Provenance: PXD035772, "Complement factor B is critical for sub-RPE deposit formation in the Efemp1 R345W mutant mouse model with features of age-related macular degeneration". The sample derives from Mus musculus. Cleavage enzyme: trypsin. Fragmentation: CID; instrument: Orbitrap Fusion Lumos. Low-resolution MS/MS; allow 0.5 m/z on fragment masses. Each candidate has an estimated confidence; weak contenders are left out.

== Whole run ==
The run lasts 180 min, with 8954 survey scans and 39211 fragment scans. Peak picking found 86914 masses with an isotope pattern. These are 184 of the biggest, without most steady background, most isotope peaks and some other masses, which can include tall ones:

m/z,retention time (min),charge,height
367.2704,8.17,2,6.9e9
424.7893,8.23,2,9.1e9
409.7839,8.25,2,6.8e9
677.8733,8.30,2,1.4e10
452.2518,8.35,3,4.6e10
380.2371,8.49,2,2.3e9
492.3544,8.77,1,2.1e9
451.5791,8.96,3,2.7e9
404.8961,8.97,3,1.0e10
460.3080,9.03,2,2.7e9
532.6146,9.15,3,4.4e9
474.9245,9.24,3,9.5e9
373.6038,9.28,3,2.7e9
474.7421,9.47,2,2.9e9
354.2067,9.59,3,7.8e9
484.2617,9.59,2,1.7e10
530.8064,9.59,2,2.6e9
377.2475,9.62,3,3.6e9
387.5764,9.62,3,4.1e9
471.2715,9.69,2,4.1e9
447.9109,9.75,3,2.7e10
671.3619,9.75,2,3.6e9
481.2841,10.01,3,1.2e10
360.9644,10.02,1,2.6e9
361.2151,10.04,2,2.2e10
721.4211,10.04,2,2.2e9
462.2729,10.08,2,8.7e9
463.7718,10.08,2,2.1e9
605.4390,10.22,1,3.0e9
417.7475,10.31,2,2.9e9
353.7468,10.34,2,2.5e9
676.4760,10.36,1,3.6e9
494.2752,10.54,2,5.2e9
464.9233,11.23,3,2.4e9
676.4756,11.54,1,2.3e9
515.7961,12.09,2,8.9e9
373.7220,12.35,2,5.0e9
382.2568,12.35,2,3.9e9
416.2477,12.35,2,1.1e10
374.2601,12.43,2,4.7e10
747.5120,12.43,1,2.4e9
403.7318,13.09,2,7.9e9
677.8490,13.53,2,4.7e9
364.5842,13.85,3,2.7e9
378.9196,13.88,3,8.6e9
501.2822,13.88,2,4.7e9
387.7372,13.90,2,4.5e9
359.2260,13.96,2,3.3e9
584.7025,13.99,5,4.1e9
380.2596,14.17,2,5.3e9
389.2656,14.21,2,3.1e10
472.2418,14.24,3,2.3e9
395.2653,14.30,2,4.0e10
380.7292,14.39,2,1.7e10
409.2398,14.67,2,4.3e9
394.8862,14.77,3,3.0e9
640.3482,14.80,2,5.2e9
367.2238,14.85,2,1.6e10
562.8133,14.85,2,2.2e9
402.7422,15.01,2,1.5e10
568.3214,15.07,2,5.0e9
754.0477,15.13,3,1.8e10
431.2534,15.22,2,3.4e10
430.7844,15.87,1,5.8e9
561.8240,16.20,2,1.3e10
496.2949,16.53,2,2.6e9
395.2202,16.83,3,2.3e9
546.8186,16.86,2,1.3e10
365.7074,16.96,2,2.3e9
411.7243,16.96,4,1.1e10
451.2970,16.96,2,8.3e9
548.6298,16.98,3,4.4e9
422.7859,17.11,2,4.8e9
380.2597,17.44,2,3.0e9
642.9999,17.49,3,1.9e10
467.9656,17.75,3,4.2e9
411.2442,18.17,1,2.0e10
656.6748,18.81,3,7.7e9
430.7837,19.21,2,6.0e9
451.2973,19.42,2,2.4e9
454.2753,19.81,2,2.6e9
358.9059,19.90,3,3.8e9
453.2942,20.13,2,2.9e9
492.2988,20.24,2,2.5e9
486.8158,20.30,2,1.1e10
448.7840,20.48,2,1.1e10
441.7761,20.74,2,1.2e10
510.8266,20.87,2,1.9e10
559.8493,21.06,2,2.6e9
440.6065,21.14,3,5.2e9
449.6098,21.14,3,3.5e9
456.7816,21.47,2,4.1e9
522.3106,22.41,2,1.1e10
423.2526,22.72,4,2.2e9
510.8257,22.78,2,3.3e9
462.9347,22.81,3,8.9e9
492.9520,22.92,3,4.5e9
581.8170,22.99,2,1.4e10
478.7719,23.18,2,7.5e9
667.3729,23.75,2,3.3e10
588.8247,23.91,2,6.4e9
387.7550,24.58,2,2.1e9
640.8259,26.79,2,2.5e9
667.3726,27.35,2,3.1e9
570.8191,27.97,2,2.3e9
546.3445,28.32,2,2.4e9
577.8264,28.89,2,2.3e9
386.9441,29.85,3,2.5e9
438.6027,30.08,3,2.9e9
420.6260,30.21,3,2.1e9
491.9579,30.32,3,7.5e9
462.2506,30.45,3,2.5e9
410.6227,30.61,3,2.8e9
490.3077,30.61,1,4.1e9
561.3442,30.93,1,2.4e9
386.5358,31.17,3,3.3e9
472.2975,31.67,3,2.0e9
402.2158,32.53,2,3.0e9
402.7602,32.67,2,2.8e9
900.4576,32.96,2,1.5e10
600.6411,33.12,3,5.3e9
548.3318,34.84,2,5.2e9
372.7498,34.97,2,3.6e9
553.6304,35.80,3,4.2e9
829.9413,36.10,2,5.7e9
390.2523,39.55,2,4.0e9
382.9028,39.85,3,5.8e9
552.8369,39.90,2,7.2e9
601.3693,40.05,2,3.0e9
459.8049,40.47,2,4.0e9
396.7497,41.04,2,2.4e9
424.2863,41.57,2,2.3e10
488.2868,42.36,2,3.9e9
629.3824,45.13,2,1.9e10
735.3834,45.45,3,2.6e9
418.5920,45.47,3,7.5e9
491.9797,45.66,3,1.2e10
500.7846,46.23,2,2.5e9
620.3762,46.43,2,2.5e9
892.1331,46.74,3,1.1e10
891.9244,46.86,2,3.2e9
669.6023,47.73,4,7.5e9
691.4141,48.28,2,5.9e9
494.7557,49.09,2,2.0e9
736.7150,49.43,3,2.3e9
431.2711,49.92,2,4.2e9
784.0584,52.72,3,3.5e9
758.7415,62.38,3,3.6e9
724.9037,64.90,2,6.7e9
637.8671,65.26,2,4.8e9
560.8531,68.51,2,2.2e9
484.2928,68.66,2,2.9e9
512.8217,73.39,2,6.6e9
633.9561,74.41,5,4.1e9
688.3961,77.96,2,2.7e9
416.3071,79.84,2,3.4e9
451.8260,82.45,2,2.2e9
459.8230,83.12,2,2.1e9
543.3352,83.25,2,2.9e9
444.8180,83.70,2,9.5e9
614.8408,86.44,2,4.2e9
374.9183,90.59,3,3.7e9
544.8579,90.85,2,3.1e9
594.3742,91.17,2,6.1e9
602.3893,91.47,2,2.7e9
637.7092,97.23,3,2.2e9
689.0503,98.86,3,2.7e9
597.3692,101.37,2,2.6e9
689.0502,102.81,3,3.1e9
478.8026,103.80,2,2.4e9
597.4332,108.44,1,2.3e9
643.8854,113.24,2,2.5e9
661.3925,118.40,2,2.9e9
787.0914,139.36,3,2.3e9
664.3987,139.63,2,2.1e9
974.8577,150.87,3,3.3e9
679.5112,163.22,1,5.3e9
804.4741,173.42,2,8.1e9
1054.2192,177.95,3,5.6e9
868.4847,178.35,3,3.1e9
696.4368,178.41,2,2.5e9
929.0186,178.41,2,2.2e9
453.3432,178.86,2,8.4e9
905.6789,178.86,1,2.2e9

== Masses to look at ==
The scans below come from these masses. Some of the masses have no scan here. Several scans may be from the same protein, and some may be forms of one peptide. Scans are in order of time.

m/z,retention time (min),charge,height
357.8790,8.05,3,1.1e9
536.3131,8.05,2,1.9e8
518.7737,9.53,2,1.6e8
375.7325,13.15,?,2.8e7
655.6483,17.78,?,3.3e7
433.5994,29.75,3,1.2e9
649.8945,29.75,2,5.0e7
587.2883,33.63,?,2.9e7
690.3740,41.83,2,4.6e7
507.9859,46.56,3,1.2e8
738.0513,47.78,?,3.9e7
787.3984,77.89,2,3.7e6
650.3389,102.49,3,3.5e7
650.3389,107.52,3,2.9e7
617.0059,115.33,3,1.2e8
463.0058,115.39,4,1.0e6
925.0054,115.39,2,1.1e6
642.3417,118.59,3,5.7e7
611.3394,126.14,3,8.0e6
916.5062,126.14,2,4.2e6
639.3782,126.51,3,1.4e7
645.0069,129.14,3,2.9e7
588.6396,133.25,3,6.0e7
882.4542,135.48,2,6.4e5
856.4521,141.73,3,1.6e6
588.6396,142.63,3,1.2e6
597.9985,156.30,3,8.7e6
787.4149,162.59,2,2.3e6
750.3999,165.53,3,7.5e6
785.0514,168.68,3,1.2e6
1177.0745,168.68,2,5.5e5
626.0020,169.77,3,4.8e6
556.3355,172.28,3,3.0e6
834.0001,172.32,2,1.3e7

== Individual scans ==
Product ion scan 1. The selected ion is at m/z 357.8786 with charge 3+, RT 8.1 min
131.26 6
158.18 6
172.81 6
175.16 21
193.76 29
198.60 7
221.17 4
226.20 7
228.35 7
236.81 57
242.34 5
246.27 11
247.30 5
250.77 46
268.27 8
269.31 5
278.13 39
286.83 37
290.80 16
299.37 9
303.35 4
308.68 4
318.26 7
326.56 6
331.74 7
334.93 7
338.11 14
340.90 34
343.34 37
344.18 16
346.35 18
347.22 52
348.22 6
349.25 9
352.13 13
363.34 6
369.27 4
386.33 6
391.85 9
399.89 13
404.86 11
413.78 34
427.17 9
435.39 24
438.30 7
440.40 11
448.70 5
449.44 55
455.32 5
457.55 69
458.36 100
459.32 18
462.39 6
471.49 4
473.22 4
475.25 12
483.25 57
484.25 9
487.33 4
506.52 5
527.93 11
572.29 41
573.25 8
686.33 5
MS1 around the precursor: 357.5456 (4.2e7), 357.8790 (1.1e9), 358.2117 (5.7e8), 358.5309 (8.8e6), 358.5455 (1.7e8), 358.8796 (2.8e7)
Proposed sequence: (+229.16)-RNPQTAR, probability 0.99
Matched peaks: 483.25 -> b2-NH3+; 449.44 -> b6++; 347.22 -> y3+; 250.77 -> b2++; 572.29 -> y5+; 286.83 -> y5++; 413.78 -> b5++; 193.76 -> b1++; 175.16 -> y1+; 352.13 -> precursor-H2O+++; 475.25 -> y4+; 246.27 -> y2+; 440.40 -> b6-H2O++; 404.86 -> b5-H2O++; 484.25 -> b2-NH3+ M+1; 299.37 -> b3++; 573.25 -> y5+ M+1; 363.34 -> b4++; 386.33 -> b1+; 686.33 -> y6+

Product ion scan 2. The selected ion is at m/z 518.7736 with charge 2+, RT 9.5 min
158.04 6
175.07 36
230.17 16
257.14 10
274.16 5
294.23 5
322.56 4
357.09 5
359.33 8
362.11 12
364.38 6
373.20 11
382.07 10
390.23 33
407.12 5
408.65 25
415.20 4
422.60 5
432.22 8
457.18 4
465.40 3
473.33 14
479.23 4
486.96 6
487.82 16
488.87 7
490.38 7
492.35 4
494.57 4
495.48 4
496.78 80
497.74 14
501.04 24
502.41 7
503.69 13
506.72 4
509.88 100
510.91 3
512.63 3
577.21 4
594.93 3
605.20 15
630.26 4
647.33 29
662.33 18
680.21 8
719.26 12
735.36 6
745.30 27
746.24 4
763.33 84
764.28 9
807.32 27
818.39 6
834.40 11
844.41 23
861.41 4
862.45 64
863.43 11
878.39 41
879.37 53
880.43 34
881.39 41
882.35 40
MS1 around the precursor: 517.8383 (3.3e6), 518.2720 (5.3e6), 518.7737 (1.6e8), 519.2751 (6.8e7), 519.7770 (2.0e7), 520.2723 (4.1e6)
Proposed sequence: (+229.16)-C(+57.02)QSGTVR, probability 0.90
Matched peaks: 509.88 -> precursor-H2O++; 763.33 -> b5+; 862.45 -> b6+; 175.07 -> y1+; 390.23 -> b1+; 647.33 -> y6+; 745.30 -> b5-H2O+; 844.41 -> b6-H2O+; 662.33 -> b4+; 605.20 -> b3+; 362.11 -> a1+; 834.40 -> a6+; 863.43 -> b6+ M+1; 257.14 -> y2-NH3+; 764.28 -> b5+ M+1; 432.22 -> y4+; 490.38 -> a2+; 158.04 -> y1-NH3+; 735.36 -> a5+; 274.16 -> y2+; 577.21 -> a3+; 415.20 -> y4-NH3+; 630.26 -> y6-NH3+

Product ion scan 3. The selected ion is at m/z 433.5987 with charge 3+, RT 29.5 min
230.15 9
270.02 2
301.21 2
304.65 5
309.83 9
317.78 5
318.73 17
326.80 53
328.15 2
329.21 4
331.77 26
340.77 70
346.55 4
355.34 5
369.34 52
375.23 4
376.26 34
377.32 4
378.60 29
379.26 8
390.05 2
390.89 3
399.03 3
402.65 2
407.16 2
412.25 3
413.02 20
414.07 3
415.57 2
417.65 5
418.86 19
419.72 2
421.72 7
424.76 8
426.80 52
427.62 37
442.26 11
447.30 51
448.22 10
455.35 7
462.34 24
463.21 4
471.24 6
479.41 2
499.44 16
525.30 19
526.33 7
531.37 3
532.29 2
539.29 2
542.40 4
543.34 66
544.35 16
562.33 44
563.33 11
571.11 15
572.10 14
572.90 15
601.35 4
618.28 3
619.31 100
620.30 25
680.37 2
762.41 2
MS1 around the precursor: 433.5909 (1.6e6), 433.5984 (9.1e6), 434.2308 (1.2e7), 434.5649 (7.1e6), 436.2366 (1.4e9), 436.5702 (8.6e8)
Proposed sequence: (+229.16)-VITHGDAK(+229.16), probability 0.99
Matched peaks: 619.31 -> y4+; 340.77 -> b4++; 543.34 -> b3+; 426.80 -> b6++; 369.34 -> b5++; 447.30 -> y2+; 562.33 -> y3+; 376.26 -> y1+; 378.60 -> y5++; 331.77 -> b4-H2O++; 620.30 -> y4+ M+1; 462.34 -> b7++; 525.30 -> b3-H2O+; 563.33 -> y3+ M+1; 442.26 -> b2+; 448.22 -> y2+ M+1; 526.33 -> b3-H2O+ M+1; 377.32 -> y1+ M+1; 329.21 -> b1+; 680.37 -> b4+

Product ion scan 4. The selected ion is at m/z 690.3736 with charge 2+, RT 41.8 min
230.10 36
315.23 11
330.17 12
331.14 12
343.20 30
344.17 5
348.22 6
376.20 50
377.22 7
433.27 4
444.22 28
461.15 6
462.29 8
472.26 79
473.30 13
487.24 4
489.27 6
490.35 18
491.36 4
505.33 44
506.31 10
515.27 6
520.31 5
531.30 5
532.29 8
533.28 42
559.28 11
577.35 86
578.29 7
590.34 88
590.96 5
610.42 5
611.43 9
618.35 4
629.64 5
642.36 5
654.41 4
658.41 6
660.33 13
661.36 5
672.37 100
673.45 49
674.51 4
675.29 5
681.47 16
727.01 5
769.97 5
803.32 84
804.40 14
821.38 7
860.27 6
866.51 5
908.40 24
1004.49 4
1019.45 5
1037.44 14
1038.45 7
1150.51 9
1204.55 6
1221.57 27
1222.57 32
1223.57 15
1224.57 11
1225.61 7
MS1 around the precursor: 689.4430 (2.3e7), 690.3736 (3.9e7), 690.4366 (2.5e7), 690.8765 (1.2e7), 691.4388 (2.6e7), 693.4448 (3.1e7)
Proposed sequence: (+229.16)-LESEDGSGK(+229.16), probability 0.99
Matched peaks: 577.35 -> y4+; 803.32 -> b5+; 472.26 -> b2+; 376.20 -> y1+; 343.20 -> b1+; 444.22 -> a2+; 908.40 -> y7+; 681.47 -> precursor-H2O++; 1037.44 -> y8+; 804.40 -> b5+ M+1; 660.33 -> a4+; 473.30 -> b2+ M+1; 559.28 -> b3+; 315.23 -> a1+; 821.38 -> y6+; 377.22 -> y1+ M+1; 578.29 -> y4+ M+1; 1038.45 -> y8+ M+1; 860.27 -> b6+; 675.29 -> y5-NH3+; 520.31 -> y3+; 531.30 -> a3+; 1019.45 -> y8-H2O+; 433.27 -> y2+; 1004.49 -> b8+

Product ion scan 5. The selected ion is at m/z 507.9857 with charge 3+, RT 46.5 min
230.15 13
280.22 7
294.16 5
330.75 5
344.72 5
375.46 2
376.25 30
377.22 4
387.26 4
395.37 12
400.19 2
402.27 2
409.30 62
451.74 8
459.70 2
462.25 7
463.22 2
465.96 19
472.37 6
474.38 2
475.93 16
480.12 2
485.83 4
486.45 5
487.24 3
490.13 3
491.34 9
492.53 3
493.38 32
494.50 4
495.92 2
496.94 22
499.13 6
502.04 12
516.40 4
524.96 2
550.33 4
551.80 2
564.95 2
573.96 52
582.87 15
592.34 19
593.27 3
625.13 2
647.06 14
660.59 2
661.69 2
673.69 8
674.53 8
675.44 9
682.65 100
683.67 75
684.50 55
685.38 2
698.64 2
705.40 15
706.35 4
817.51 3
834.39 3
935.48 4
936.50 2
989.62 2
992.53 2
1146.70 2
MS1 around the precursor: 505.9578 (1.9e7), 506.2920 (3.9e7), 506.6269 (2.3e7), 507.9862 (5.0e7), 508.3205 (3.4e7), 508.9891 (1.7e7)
Proposed sequence: (+229.16)-K(+229.16)TEITDK(+229.16), probability 0.90; (+229.16)-SQFLLLTNK(+229.16), probability 0.05
Different peptides fit this precursor.
Matched peaks (first sequence): 409.30 -> b3++; 573.96 -> b6++; 376.25 -> y1+; 465.96 -> b4++; 592.34 -> y3+; 705.40 -> y4+; 502.04 -> precursor-H2O+++; 491.34 -> y2+; 294.16 -> b1++; 935.48 -> y6+; 706.35 -> y4+ M+1; 516.40 -> b5++; 377.22 -> y1+ M+1; 593.27 -> y3+ M+1; 834.39 -> y5+; 492.53 -> y2+ M+1; 817.51 -> b3+; 660.59 -> a2+; 1146.70 -> b6+; 936.50 -> y6+ M+1

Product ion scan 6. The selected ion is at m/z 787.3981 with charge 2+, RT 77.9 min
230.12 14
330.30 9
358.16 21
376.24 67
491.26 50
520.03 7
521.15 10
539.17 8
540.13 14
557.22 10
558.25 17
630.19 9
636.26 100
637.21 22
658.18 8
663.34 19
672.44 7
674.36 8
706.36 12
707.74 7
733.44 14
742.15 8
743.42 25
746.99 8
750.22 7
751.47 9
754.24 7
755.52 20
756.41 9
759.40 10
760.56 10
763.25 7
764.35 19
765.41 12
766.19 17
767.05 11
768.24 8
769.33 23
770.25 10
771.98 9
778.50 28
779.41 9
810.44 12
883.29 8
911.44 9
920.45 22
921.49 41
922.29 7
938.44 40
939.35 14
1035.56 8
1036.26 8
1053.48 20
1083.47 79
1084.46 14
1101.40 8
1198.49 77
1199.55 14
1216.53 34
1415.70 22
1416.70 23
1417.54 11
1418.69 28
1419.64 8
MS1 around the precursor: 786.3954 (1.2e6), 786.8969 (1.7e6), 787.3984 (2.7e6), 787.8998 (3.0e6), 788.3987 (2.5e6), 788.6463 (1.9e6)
Proposed sequence: (+229.16)-QYDQFGDDK(+229.16), probability 0.99
Matched peaks: 636.26 -> b3+; 1083.47 -> b7+; 1198.49 -> b8+; 376.24 -> y1+; 491.26 -> y2+; 938.44 -> y6+; 1216.53 -> y8+; 778.50 -> precursor-H2O++; 920.45 -> y6-H2O+; 637.21 -> b3+ M+1; 358.16 -> b1+; 1053.48 -> y7+; 764.35 -> b4+; 663.34 -> y4+; 939.35 -> y6+ M+1; 1084.46 -> b7+ M+1; 810.44 -> y5+; 765.41 -> b4+ M+1; 521.15 -> b2+; 911.44 -> b5+; 330.30 -> a1+; 1035.56 -> y7-H2O+

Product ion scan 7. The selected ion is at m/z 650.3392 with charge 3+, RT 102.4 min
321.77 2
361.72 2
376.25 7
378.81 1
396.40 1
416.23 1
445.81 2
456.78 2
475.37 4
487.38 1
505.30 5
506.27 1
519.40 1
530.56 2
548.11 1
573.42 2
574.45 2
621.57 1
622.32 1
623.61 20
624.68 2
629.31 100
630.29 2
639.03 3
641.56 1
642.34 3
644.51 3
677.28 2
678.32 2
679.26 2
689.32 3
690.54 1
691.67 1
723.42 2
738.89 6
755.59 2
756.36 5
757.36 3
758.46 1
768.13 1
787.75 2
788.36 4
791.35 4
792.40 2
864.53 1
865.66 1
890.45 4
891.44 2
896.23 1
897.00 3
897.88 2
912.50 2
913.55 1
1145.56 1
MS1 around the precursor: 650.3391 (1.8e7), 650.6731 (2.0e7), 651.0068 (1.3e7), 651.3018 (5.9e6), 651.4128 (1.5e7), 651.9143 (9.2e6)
Proposed sequence: (+229.16)-DAPMFVM(+15.99)GVNHEK(+229.16), probability 0.99
Matched peaks: 376.25 -> y1+; 756.36 -> y4+; 505.30 -> y2+; 890.45 -> b6+; 791.35 -> b5+; 642.34 -> y3+; 757.36 -> y4+ M+1; 891.44 -> b6+ M+1; 792.40 -> b5+ M+1; 506.27 -> y2+ M+1

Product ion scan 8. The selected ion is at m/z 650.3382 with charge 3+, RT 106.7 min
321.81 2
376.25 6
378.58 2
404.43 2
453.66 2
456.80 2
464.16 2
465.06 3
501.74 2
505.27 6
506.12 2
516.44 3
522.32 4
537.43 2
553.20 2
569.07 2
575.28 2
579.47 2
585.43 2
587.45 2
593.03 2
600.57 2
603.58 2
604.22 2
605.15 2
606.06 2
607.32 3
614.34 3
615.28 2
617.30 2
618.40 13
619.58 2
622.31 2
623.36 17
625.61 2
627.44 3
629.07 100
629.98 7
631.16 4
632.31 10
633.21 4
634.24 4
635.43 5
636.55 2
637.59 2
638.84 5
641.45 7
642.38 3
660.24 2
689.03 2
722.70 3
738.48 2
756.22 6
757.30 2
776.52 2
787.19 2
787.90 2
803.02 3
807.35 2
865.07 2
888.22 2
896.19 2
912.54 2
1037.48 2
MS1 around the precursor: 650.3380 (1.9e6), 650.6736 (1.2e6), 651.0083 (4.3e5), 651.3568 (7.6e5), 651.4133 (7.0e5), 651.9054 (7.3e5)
Proposed sequence: (+229.16)-DAPM(+15.99)FVMGVNHEK(+229.16), probability 0.70; (+229.16)-DAP(+15.99)MFVMGVNHEK(+229.16), probability 0.20
Positional isomers that this scan does not fully resolve.
Matched peaks (first sequence): 632.31 -> a4+; 505.27 -> y2+; 376.25 -> y1+; 522.32 -> y7++; 803.02 -> y12++; 807.35 -> b5+; 456.80 -> y6++; 506.12 -> y2+ M+1

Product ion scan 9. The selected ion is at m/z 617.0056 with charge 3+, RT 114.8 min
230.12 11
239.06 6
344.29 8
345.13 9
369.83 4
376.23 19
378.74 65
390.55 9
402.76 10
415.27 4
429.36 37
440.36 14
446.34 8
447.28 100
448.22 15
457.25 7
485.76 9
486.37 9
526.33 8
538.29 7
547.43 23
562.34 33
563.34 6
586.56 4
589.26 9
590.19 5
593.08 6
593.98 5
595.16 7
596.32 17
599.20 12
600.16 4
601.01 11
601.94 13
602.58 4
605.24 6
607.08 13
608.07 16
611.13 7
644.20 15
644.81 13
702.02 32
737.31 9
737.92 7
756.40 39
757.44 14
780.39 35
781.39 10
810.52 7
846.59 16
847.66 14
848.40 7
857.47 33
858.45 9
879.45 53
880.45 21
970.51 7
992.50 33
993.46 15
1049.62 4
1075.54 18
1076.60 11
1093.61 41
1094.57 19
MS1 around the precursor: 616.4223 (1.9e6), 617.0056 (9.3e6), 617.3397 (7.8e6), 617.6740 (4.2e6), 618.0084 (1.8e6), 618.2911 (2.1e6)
Compared with scan 3, this peptide measures about 550.22 Da heavier. Recurring here: that scan's y1+, y2+, y3+ and y5++. Shifted by that mass, divided by the ion's charge: scan 3's b1+ to 879.45 (b5+ here), b2+ to 992.50 (b6+ here), b3+ to 1093.61 (b7+ here), b5++ to 644.20 (b9++ here), b6++ to 702.02 (b10++ here).
Proposed sequence: (+229.16)-NIC(+57.02)YVITHGDAK(+229.16), probability 0.99
Matched peaks: 447.28 -> y2+; 378.74 -> y5++; 879.45 -> b5+; 1093.61 -> b7+; 756.40 -> y5+; 429.36 -> y6++ or a2+; 780.39 -> b4+; 992.50 -> b6+; 562.34 -> y3+; 857.47 -> y6+; 702.02 -> b10++; 547.43 -> b7++; 880.45 -> b5+ M+1; 376.23 -> y1+; 1094.57 -> b7+ M+1; 1075.54 -> b7-H2O+; 993.46 -> b6+ M+1; 644.20 -> b9++; 448.22 -> y2+ M+1; 440.36 -> b2-NH3+ or b5++; 757.44 -> y5+ M+1; 1076.60 -> b7-H2O+ M+1; 781.39 -> b4+ M+1; 589.26 -> a3+; 485.76 -> y7++; 858.45 -> y6+ M+1; 737.31 -> b11++; 344.29 -> b1+; 526.33 -> y8-H2O++; 457.25 -> b2+; 970.51 -> y7+; 538.29 -> b7-H2O++; 611.13 -> precursor-H2O+++; 563.34 -> y3+ M+1

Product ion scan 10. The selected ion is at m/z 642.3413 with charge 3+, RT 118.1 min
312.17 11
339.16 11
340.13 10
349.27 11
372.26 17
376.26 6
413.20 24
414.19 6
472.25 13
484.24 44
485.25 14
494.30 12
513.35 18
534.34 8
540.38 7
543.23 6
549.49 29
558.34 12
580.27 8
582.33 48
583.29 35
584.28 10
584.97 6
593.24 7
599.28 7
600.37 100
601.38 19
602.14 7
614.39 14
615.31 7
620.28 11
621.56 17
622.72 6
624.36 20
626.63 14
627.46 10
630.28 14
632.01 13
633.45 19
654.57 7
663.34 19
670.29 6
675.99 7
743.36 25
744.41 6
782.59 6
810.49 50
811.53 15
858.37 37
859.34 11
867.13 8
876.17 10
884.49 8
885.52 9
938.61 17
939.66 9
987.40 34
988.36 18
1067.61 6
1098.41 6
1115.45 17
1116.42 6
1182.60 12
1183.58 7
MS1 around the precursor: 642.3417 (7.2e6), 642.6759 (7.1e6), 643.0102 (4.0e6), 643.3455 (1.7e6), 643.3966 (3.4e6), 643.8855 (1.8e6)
Proposed sequence: (+229.16)-LGLSPLQEDC(+57.02)VATHR, probability 0.99
Matched peaks: 600.37 -> b4+; 810.49 -> b6+; 582.33 -> b4-H2O+; 484.24 -> y4+; 858.37 -> y7+; 583.29 -> y5+; 987.40 -> y8+; 743.36 -> y6+; 413.20 -> y3+; 601.38 -> b4+ M+1; 988.36 -> y8+ M+1; 513.35 -> b3+; 938.61 -> b7+; 1115.45 -> y9+; 372.26 -> a2+ or y6++; 811.53 -> b6+ M+1; 485.25 -> y4+ M+1; 558.34 -> y9++; 494.30 -> y8++; 1182.60 -> b9+; 312.17 -> y2+; 859.34 -> y7+ M+1; 584.28 -> y5+ M+1; 876.17 -> b14++; 939.66 -> b7+ M+1; 534.34 -> b8++; 867.13 -> b14-H2O++; 1183.58 -> b9+ M+1; 414.19 -> y3+ M+1; 744.41 -> y6+ M+1; 1116.42 -> y9+ M+1; 1098.41 -> y9-NH3+; 1067.61 -> b8+

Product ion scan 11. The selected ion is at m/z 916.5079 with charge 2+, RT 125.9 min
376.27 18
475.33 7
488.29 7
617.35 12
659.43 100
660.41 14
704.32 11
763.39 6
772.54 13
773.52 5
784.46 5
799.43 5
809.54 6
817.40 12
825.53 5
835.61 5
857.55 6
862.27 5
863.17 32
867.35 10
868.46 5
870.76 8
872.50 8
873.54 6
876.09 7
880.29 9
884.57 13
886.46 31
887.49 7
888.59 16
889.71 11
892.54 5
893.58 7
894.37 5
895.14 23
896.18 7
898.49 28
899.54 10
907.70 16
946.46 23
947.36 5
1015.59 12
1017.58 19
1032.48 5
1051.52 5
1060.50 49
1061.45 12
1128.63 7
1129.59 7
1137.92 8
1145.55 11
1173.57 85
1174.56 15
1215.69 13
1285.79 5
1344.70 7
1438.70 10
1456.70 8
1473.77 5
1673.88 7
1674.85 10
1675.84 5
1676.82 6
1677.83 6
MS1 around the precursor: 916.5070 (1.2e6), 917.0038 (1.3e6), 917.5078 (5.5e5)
Proposed sequence: (+229.16)-EEESLENIPSVK(+229.16), probability 0.99
Matched peaks: 659.43 -> y4+; 1173.57 -> b8+; 1060.50 -> b7+; 886.46 -> y6+; 946.46 -> b6+; 376.27 -> y1+; 907.70 -> precursor-H2O++; 1174.56 -> b8+ M+1; 660.41 -> y4+ M+1; 772.54 -> y5+; 1215.69 -> y9+; 1015.59 -> y7+; 817.40 -> b5+; 1061.45 -> b7+ M+1; 617.35 -> b3+; 704.32 -> b4+; 1145.55 -> a8+; 1438.70 -> b11-H2O+; 1456.70 -> b11+; 1344.70 -> y10+; 1128.63 -> y8+; 887.49 -> y6+ M+1; 488.29 -> b2+; 475.33 -> y2+; 1473.77 -> y11+; 1032.48 -> a7+; 799.43 -> b5-H2O+; 773.52 -> y5+ M+1; 947.36 -> b6+ M+1

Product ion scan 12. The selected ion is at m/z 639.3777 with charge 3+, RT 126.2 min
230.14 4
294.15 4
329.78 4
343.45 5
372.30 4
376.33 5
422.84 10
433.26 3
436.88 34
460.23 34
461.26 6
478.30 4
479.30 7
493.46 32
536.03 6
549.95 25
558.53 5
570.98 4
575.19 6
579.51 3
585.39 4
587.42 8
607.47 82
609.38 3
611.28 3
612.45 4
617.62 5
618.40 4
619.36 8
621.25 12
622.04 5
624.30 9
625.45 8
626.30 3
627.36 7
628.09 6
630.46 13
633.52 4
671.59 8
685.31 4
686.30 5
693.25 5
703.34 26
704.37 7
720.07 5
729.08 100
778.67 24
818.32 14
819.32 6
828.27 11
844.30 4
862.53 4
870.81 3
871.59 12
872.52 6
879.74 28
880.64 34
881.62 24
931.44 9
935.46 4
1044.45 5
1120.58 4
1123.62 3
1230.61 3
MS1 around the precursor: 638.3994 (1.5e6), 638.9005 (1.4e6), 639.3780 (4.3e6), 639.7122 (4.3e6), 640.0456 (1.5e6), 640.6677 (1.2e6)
Proposed sequence: (+229.16)-K(+229.16)VGELLDQDVVSR, probability 0.99
Matched peaks: 729.08 -> b9++; 607.47 -> b7++; 460.23 -> y4+; 436.88 -> b4++; 493.46 -> b5++; 703.34 -> y6+; 549.95 -> b6++; 778.67 -> b10++; 818.32 -> y7+; 871.59 -> b12++; 828.27 -> b11++; 931.44 -> y8+; 587.42 -> b1+ or y10++; 671.59 -> b8++; 704.37 -> y6+ M+1; 461.26 -> y4+ M+1; 575.19 -> y5+; 819.32 -> y7+ M+1; 1044.45 -> y9+; 294.15 -> b1++; 685.31 -> y6-H2O+; 372.30 -> b3++; 1230.61 -> y11+

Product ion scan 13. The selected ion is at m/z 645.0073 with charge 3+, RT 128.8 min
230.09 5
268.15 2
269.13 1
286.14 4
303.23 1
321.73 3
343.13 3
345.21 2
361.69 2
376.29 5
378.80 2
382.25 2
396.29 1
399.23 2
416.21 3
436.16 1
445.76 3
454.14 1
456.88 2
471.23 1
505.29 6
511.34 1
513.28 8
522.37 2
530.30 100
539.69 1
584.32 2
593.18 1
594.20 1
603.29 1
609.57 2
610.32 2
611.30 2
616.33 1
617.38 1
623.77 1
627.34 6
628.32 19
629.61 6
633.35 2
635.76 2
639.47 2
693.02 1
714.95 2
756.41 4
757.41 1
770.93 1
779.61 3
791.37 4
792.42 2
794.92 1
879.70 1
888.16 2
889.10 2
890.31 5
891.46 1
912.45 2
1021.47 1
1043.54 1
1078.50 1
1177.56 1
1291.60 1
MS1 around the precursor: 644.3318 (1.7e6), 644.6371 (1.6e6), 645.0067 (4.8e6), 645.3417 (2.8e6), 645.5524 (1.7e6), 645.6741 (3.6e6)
Compared with scan 7, this peptide measures about 16.00 Da lighter. Recurring here: that scan's b5+, b6+, y1+, y2+ and y4+.
Proposed sequence: (+229.16)-DAPMFVMGVNHEK(+229.16), probability 0.99
Matched peaks: 530.30 -> y12+++; 513.28 -> b3+; 505.29 -> y2+; 890.31 -> b6+; 376.29 -> y1+; 791.37 -> b5+; 756.41 -> y4+; 779.61 -> b12++; 445.76 -> b6++; 416.21 -> b2+; 321.73 -> y3++; 456.88 -> y6++; 522.37 -> y7++; 399.23 -> b2-NH3+; 792.42 -> b5+ M+1; 891.46 -> b6+ M+1; 757.41 -> y4+ M+1; 1043.54 -> y7+

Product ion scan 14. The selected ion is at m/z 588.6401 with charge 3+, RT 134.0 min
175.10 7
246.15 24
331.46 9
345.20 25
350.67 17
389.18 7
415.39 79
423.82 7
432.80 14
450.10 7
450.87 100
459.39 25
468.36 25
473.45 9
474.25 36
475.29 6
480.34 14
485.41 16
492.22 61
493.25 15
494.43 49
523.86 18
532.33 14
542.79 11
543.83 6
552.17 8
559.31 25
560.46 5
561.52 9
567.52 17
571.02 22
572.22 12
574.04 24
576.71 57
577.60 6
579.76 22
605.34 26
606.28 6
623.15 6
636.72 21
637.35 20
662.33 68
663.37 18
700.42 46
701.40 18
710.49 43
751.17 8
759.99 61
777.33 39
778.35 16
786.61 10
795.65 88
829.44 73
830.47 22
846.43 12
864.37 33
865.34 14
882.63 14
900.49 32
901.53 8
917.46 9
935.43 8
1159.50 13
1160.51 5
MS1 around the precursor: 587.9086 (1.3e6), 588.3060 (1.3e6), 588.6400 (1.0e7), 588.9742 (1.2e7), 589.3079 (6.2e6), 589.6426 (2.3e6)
Proposed sequence: (+229.16)-DEILEASDGIM(+15.99)VAR, probability 0.99
Matched peaks: 450.87 -> b6++; 795.65 -> b13++; 415.39 -> b5++; 829.44 -> b5+; 662.33 -> y6+; 492.22 -> y4+; 759.99 -> b12++; 494.43 -> b7++; 700.42 -> b4+; 710.49 -> y13++ or b11++; 777.33 -> y7+; 474.25 -> b2+; 864.37 -> y8+; 900.49 -> b6+; 605.34 -> y5+; 559.31 -> a3+; 459.39 -> y9-H2O++; 345.20 -> y3+ or b1+; 468.36 -> y9++; 246.15 -> y2+; 830.47 -> b5+ M+1; 636.72 -> b10++ or y12-H2O++; 701.40 -> b4+ M+1; 523.86 -> y10-H2O++; 663.37 -> y6+ M+1; 350.67 -> b4++; 485.41 -> b7-H2O++; 778.35 -> y7+ M+1; 493.25 -> y4+ M+1; 865.34 -> y8+ M+1; 432.80 -> y8++; 1159.50 -> b9+; 846.43 -> y8-H2O+; 542.79 -> b8-H2O++; 786.61 -> b13-H2O++; 917.46 -> y9-H2O+; 901.53 -> b6+ M+1; 935.43 -> y9+; 389.18 -> y7++; 175.10 -> y1+; 423.82 -> y8-H2O++; 606.28 -> y5+ M+1

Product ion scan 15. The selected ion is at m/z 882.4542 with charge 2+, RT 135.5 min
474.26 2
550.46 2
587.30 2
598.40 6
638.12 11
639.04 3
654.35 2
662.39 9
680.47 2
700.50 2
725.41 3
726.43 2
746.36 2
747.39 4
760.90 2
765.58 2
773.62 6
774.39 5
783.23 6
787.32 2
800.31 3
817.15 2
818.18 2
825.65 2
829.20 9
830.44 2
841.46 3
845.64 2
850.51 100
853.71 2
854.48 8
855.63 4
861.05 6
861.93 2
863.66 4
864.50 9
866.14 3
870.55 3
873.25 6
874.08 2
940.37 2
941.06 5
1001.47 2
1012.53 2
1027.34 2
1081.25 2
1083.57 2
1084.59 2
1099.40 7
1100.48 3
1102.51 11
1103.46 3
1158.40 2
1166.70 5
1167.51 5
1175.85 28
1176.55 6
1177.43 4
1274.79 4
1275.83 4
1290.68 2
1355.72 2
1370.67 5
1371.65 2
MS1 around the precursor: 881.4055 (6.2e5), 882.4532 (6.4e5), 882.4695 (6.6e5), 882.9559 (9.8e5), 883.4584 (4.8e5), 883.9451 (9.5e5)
The same neutral mass as scan 14, in a different charge state. The peaks in common include that scan's b4+, b5+, y6+ and y8+.
Proposed sequence: (+229.16)-DEILEASDGIM(+15.99)VAR, probability 0.50
Matched peaks: 1102.51 -> b8+; 829.20 -> b5+; 864.50 -> y8+; 662.39 -> y6+; 1103.46 -> b8+ M+1; 1084.59 -> b8-H2O+; 1290.68 -> y12+; 700.50 -> b4+

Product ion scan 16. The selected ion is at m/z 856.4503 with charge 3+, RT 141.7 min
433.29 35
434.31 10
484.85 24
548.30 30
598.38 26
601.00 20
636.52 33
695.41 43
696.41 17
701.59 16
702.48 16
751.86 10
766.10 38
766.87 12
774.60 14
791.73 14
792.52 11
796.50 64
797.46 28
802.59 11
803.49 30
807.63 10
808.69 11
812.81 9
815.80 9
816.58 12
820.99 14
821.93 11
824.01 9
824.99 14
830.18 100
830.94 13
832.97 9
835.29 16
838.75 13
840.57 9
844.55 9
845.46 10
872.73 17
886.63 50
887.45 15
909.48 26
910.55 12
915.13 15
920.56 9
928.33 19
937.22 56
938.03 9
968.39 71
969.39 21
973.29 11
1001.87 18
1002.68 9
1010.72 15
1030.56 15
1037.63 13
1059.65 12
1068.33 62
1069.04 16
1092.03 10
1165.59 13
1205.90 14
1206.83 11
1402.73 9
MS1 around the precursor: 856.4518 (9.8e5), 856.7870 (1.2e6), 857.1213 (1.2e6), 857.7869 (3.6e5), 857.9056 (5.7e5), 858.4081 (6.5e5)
Proposed sequence: (+229.16)-RPDFAQQQAMQQLTFDGK(+229.16), probability 0.99
Matched peaks: 830.18 -> b12++; 796.50 -> y5+; 1068.33 -> b16++; 937.22 -> b14++; 886.63 -> b13++; 695.41 -> y4+; 766.10 -> b11++; 433.29 -> y2+; 636.52 -> b9++; 548.30 -> y3+; 797.46 -> y5+ M+1; 598.38 -> b3+; 909.48 -> y6+; 601.00 -> b8++; 696.41 -> y4+ M+1; 1010.72 -> b15++; 820.99 -> b12-H2O++; 1037.63 -> y7+; 1165.59 -> y8+; 816.58 -> b5+; 910.55 -> y6+ M+1; 1092.03 -> y17++; 434.31 -> y2+ M+1; 1402.73 -> b10+

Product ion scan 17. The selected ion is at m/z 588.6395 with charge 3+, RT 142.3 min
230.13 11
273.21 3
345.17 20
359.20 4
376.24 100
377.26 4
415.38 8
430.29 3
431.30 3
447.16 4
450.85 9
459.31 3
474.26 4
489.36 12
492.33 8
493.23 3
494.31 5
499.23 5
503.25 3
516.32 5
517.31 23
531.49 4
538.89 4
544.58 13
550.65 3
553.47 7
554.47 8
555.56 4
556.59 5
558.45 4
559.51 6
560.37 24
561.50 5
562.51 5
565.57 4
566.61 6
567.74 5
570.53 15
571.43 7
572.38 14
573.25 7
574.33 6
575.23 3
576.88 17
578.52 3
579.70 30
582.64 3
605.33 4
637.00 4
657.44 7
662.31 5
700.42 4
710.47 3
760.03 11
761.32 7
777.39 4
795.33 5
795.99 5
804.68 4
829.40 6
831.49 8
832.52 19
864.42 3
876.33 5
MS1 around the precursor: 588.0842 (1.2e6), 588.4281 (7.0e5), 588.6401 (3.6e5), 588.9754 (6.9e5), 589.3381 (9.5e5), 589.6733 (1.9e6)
The same precursor as scan 14, but 8 min later. Recurring here: scan 14's b5+, b6++, b12++, y4+, y5+, y6+, y7+ and y8+.
Proposed sequence: (+229.16)-DEILEASDGIM(+15.99)VAR, probability 0.90
Matched peaks: 345.17 -> y3+ or b1+; 760.03 -> b12++; 450.85 -> b6++; 492.33 -> y4+; 829.40 -> b5+; 662.31 -> y6+; 605.33 -> y5+; 700.42 -> b4+; 777.39 -> y7+; 864.42 -> y8+; 493.23 -> y4+ M+1

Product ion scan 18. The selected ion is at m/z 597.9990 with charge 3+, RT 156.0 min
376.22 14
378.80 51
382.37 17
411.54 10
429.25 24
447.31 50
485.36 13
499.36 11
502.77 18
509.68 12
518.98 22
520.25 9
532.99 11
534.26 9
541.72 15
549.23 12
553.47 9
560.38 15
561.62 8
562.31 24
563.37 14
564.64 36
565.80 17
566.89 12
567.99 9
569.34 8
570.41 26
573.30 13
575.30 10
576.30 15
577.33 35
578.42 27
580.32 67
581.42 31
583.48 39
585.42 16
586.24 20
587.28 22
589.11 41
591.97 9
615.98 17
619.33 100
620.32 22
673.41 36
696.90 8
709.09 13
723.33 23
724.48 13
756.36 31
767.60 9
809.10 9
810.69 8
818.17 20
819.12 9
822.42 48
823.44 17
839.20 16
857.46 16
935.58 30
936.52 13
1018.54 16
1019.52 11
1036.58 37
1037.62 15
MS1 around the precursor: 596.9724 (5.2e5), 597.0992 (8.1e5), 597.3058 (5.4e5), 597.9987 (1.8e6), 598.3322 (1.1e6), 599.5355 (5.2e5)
Compared with scan 9, this peptide measures about 57.02 Da lighter. Recurring here: scan 9's y1+, y2+, y3+, y5+, y5++ and y6+. Shifted by that mass, divided by the ion's charge: that scan's b4+ to 723.33, b5+ to 822.42, b6+ to 935.58, b7+ to 1036.58, b7++ to 518.98.
Proposed sequence: (+229.16)-NICYVITHGDAK(+229.16), probability 0.99
Matched peaks: 619.33 -> y4+; 378.80 -> y5++; 447.31 -> y2+; 822.42 -> b5+; 1036.58 -> b7+; 673.41 -> b10++; 756.36 -> y5+; 935.58 -> b6+; 562.31 -> y3+; 723.33 -> b4+; 620.32 -> y4+ M+1; 518.98 -> b7++; 587.28 -> b8++; 823.44 -> b5+ M+1; 615.98 -> b9++; 1018.54 -> b7-H2O+; 857.46 -> y6+; 560.38 -> b3+; 1037.62 -> b7+ M+1; 376.22 -> y1+; 936.52 -> b6+ M+1; 724.48 -> b4+ M+1; 709.09 -> b11++; 1019.52 -> b7-H2O+ M+1

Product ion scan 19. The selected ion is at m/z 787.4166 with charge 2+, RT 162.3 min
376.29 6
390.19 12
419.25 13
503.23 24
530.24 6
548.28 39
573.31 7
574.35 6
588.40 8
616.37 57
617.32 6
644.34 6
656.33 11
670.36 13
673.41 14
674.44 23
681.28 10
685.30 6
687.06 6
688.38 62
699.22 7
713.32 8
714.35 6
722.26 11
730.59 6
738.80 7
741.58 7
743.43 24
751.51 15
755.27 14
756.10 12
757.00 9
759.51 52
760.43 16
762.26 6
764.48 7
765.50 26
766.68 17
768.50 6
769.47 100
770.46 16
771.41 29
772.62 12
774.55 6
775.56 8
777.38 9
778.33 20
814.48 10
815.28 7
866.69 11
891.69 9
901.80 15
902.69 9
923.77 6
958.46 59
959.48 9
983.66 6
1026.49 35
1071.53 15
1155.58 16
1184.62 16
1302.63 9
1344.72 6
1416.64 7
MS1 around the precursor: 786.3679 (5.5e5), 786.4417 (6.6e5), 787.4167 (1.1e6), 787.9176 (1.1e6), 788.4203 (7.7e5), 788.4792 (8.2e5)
Proposed sequence: (+229.16)-C(+57.02)LLPTPDEFPR, probability 0.99
Matched peaks: 958.46 -> y8+; 616.37 -> b3+; 548.28 -> y4+; 1026.49 -> b7+; 503.23 -> b2+; 778.33 -> precursor-H2O++; 1155.58 -> b8+; 1184.62 -> y10+; 1071.53 -> y9+; 419.25 -> y3+; 390.19 -> b1+; 814.48 -> b5+; 1302.63 -> b9+; 959.48 -> y8+ M+1; 588.40 -> a3+; 713.32 -> b4+; 530.24 -> y4-H2O+; 617.32 -> b3+ M+1; 685.30 -> a4+

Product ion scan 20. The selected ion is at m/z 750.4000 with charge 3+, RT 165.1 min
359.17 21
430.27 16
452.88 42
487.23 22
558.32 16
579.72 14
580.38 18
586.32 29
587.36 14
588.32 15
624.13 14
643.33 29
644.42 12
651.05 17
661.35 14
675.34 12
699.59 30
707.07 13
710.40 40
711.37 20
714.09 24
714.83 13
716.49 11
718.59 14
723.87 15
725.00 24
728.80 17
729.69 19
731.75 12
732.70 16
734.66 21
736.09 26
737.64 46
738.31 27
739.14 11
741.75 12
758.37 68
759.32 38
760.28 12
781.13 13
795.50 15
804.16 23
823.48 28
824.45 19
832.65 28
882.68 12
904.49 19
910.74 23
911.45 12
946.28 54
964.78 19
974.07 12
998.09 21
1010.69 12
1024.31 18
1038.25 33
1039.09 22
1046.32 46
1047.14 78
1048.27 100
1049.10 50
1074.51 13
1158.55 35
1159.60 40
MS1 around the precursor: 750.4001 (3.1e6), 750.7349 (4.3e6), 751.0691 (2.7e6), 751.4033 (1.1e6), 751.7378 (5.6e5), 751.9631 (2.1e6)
Proposed sequence: (+229.16)-EAGVGN(+0.98)GTSAPVRLPFSGFR, probability 0.90
Matched peaks: 758.37 -> b6+; 946.28 -> y19++; 710.40 -> y6+; 759.32 -> b6+ M+1; 1038.25 -> b19++; 643.33 -> b5+; 586.32 -> b4+ or b11++; 832.65 -> y16++; 823.48 -> y7+; 714.09 -> b13++; 910.74 -> y18++; 804.16 -> y15++; 487.23 -> b3+; 359.17 -> b1+; 711.37 -> y6+ M+1; 964.78 -> b18++; 824.45 -> y7+ M+1; 558.32 -> a4+; 430.27 -> b2+; 588.32 -> y10++ or y17+++; 624.13 -> y11++; 1074.51 -> b10+; 644.42 -> b5+ M+1

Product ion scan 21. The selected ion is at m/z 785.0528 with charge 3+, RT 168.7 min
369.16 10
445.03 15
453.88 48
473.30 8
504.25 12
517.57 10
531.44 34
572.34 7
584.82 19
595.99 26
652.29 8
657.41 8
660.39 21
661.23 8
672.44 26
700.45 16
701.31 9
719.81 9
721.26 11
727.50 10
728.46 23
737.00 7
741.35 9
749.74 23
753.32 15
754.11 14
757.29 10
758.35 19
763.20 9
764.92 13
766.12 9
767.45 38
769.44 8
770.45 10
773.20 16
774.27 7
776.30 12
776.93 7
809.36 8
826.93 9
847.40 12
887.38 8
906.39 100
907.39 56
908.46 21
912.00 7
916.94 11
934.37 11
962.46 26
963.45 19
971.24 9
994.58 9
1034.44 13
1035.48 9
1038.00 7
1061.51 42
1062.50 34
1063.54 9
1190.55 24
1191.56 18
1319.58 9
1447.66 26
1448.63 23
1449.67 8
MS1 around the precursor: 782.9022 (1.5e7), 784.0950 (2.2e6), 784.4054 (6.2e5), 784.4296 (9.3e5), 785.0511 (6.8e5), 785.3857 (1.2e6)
Proposed sequence: (+229.16)-VLEEFDVEEQPGTM(+15.99)LESR, probability 0.98
Matched peaks: 906.39 -> y8+; 907.39 -> y8+ M+1; 453.88 -> y8++; 1061.51 -> b7+; 531.44 -> b7++; 1062.50 -> b7+ M+1; 1447.66 -> b10+; 962.46 -> b6+; 1190.55 -> b8+; 1448.63 -> b10+ M+1; 660.39 -> b9++; 963.45 -> b6+ M+1; 1191.56 -> b8+ M+1; 700.45 -> b4+; 1034.44 -> y9+; 847.40 -> b5+; 504.25 -> y4+; 517.57 -> y9++; 701.31 -> b4+ M+1; 1319.58 -> b9+; 1035.48 -> y9+ M+1; 809.36 -> y7+

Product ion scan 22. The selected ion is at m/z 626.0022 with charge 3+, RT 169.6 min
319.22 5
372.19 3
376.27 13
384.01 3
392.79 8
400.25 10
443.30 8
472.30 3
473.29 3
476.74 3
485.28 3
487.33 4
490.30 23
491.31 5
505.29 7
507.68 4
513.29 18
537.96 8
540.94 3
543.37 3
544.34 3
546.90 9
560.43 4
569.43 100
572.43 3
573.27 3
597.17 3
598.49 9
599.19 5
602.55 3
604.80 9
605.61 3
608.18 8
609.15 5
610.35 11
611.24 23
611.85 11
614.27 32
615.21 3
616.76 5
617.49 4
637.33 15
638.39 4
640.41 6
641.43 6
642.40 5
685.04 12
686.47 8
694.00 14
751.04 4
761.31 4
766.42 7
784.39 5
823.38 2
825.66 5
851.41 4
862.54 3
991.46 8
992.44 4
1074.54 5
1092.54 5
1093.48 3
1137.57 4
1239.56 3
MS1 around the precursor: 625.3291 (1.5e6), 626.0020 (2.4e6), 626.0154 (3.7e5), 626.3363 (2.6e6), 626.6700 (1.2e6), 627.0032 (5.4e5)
Proposed sequence: (+229.16)-LGVFSEM(+15.99)ETNFK(+229.16), probability 0.65; (+229.16)-LGVFSEM(+15.99)ETFNK(+229.16), probability 0.25
The order of two neighbouring residues is in doubt.
Matched peaks (first sequence): 569.43 -> b8++; 611.24 -> b9-H2O++; 637.33 -> y3+; 376.27 -> y1+; 400.25 -> b2+; 751.04 -> b11++; 638.39 -> y3+ M+1; 572.43 -> y7++; 862.54 -> b6+; 1239.56 -> b9+; 372.19 -> a2+

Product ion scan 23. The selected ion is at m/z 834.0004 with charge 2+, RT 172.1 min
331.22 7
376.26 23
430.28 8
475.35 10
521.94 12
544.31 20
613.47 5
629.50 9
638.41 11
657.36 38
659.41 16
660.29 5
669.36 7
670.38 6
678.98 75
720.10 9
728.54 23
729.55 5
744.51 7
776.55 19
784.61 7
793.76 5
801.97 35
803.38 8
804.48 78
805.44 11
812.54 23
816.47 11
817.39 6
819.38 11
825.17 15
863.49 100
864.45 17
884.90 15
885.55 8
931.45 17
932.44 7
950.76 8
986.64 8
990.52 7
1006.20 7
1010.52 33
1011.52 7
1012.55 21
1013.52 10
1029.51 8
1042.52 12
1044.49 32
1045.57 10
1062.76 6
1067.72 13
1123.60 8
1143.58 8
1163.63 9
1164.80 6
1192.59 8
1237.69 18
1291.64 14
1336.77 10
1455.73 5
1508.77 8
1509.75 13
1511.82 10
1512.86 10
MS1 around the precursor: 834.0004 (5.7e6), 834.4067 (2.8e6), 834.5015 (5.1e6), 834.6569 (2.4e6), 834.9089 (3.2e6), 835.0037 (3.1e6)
Proposed sequence: (+229.16)-TVNLFPQYVK(+229.16), probability 0.99
Matched peaks: 863.49 -> y5+; 804.48 -> b5+; 657.36 -> b4+; 1010.52 -> y6+; 376.26 -> y1+; 1012.55 -> b7-NH3+; 544.31 -> b3+; 1237.69 -> y8+; 864.45 -> y5+ M+1; 825.17 -> precursor-H2O++; 1291.64 -> b9+; 638.41 -> y3+; 805.44 -> b5+ M+1; 1336.77 -> y9+; 475.35 -> y2+; 1013.52 -> b7-NH3+ M+1; 629.50 -> a4+; 1123.60 -> y7+; 1029.51 -> b7+; 430.28 -> b2+; 1192.59 -> b8+; 331.22 -> b1+; 669.36 -> y9++

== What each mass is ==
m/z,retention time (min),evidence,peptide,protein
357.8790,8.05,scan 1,(+229.16)-RNPQTAR,Pkm
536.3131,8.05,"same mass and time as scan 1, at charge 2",(+229.16)-RNPQTAR,Pkm
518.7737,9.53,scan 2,(+229.16)-C(+57.02)QSGTVR,Synj1
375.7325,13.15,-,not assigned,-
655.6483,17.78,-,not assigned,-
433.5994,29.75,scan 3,(+229.16)-VITHGDAK(+229.16),Myl11
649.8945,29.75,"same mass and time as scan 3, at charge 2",(+229.16)-VITHGDAK(+229.16),Myl11
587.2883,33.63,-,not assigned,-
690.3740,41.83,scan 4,(+229.16)-LESEDGSGK(+229.16),Hk2
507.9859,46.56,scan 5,(+229.16)-K(+229.16)TEITDK(+229.16),-
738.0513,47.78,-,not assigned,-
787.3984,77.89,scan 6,(+229.16)-QYDQFGDDK(+229.16),Dnajb12
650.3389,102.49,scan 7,(+229.16)-DAPMFVM(+15.99)GVNHEK(+229.16),Gapdh
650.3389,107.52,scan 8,(+229.16)-DAPM(+15.99)FVMGVNHEK(+229.16) (site uncertain),Gapdh
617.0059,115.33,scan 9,(+229.16)-NIC(+57.02)YVITHGDAK(+229.16),Myl11
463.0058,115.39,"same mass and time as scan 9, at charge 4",(+229.16)-NIC(+57.02)YVITHGDAK(+229.16),Myl11
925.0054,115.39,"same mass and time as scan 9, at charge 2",(+229.16)-NIC(+57.02)YVITHGDAK(+229.16),Myl11
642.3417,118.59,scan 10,(+229.16)-LGLSPLQEDC(+57.02)VATHR,Hk2
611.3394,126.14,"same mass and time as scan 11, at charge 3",(+229.16)-EEESLENIPSVK(+229.16),Rab3gap1
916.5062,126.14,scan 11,(+229.16)-EEESLENIPSVK(+229.16),Rab3gap1
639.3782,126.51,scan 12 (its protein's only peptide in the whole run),(+229.16)-K(+229.16)VGELLDQDVVSR,Adprs (rests on one peptide)
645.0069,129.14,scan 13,(+229.16)-DAPMFVMGVNHEK(+229.16),Gapdh
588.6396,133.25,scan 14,(+229.16)-DEILEASDGIM(+15.99)VAR,Pkm
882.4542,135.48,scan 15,(+229.16)-DEILEASDGIM(+15.99)VAR (uncertain),"Pkm, if the peptide is right"
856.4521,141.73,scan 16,(+229.16)-RPDFAQQQAMQQLTFDGK(+229.16),Wdr33
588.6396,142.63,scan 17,(+229.16)-DEILEASDGIM(+15.99)VAR,Pkm
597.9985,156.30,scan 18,(+229.16)-NICYVITHGDAK(+229.16),Myl11
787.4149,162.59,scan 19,(+229.16)-C(+57.02)LLPTPDEFPR,Wdr33
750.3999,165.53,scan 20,(+229.16)-EAGVGN(+0.98)GTSAPVRLPFSGFR,Dcps
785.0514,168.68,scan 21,(+229.16)-VLEEFDVEEQPGTM(+15.99)LESR,Pyroxd1
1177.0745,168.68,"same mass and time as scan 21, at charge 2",(+229.16)-VLEEFDVEEQPGTM(+15.99)LESR,Pyroxd1
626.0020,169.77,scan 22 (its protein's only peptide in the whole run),(+229.16)-LGVFSEM(+15.99)ETNFK(+229.16) (uncertain),"Fibp, if the peptide is right (rests on one peptide)"
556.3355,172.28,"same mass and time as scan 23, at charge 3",(+229.16)-TVNLFPQYVK(+229.16),Scrn3
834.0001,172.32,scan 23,(+229.16)-TVNLFPQYVK(+229.16),Scrn3

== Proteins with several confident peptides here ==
- Scans 1, 14 and 17: 2 peptides of Pyruvate kinase PKM (Pkm, P52480). These scans cover residues 281-294 and 455-461 of its 531 residues. Scan 15 may belong here too.
- Scans 3, 9 and 18: 2 peptides of Myosin regulatory light chain 11 (Myl11, P97457). These scans cover residues 155-166 of its 169 residues.
- Scans 4 and 10: 2 peptides of Hexokinase-2 (Hk2, O08528). These scans cover residues 359-373 and 891-899 of its 917 residues.
- Scans 16 and 19: 2 peptides of pre-mRNA 3' end processing protein WDR33 (Wdr33, Q8K4P0). These scans cover residues 29-46 and 1156-1166 of its 1330 residues.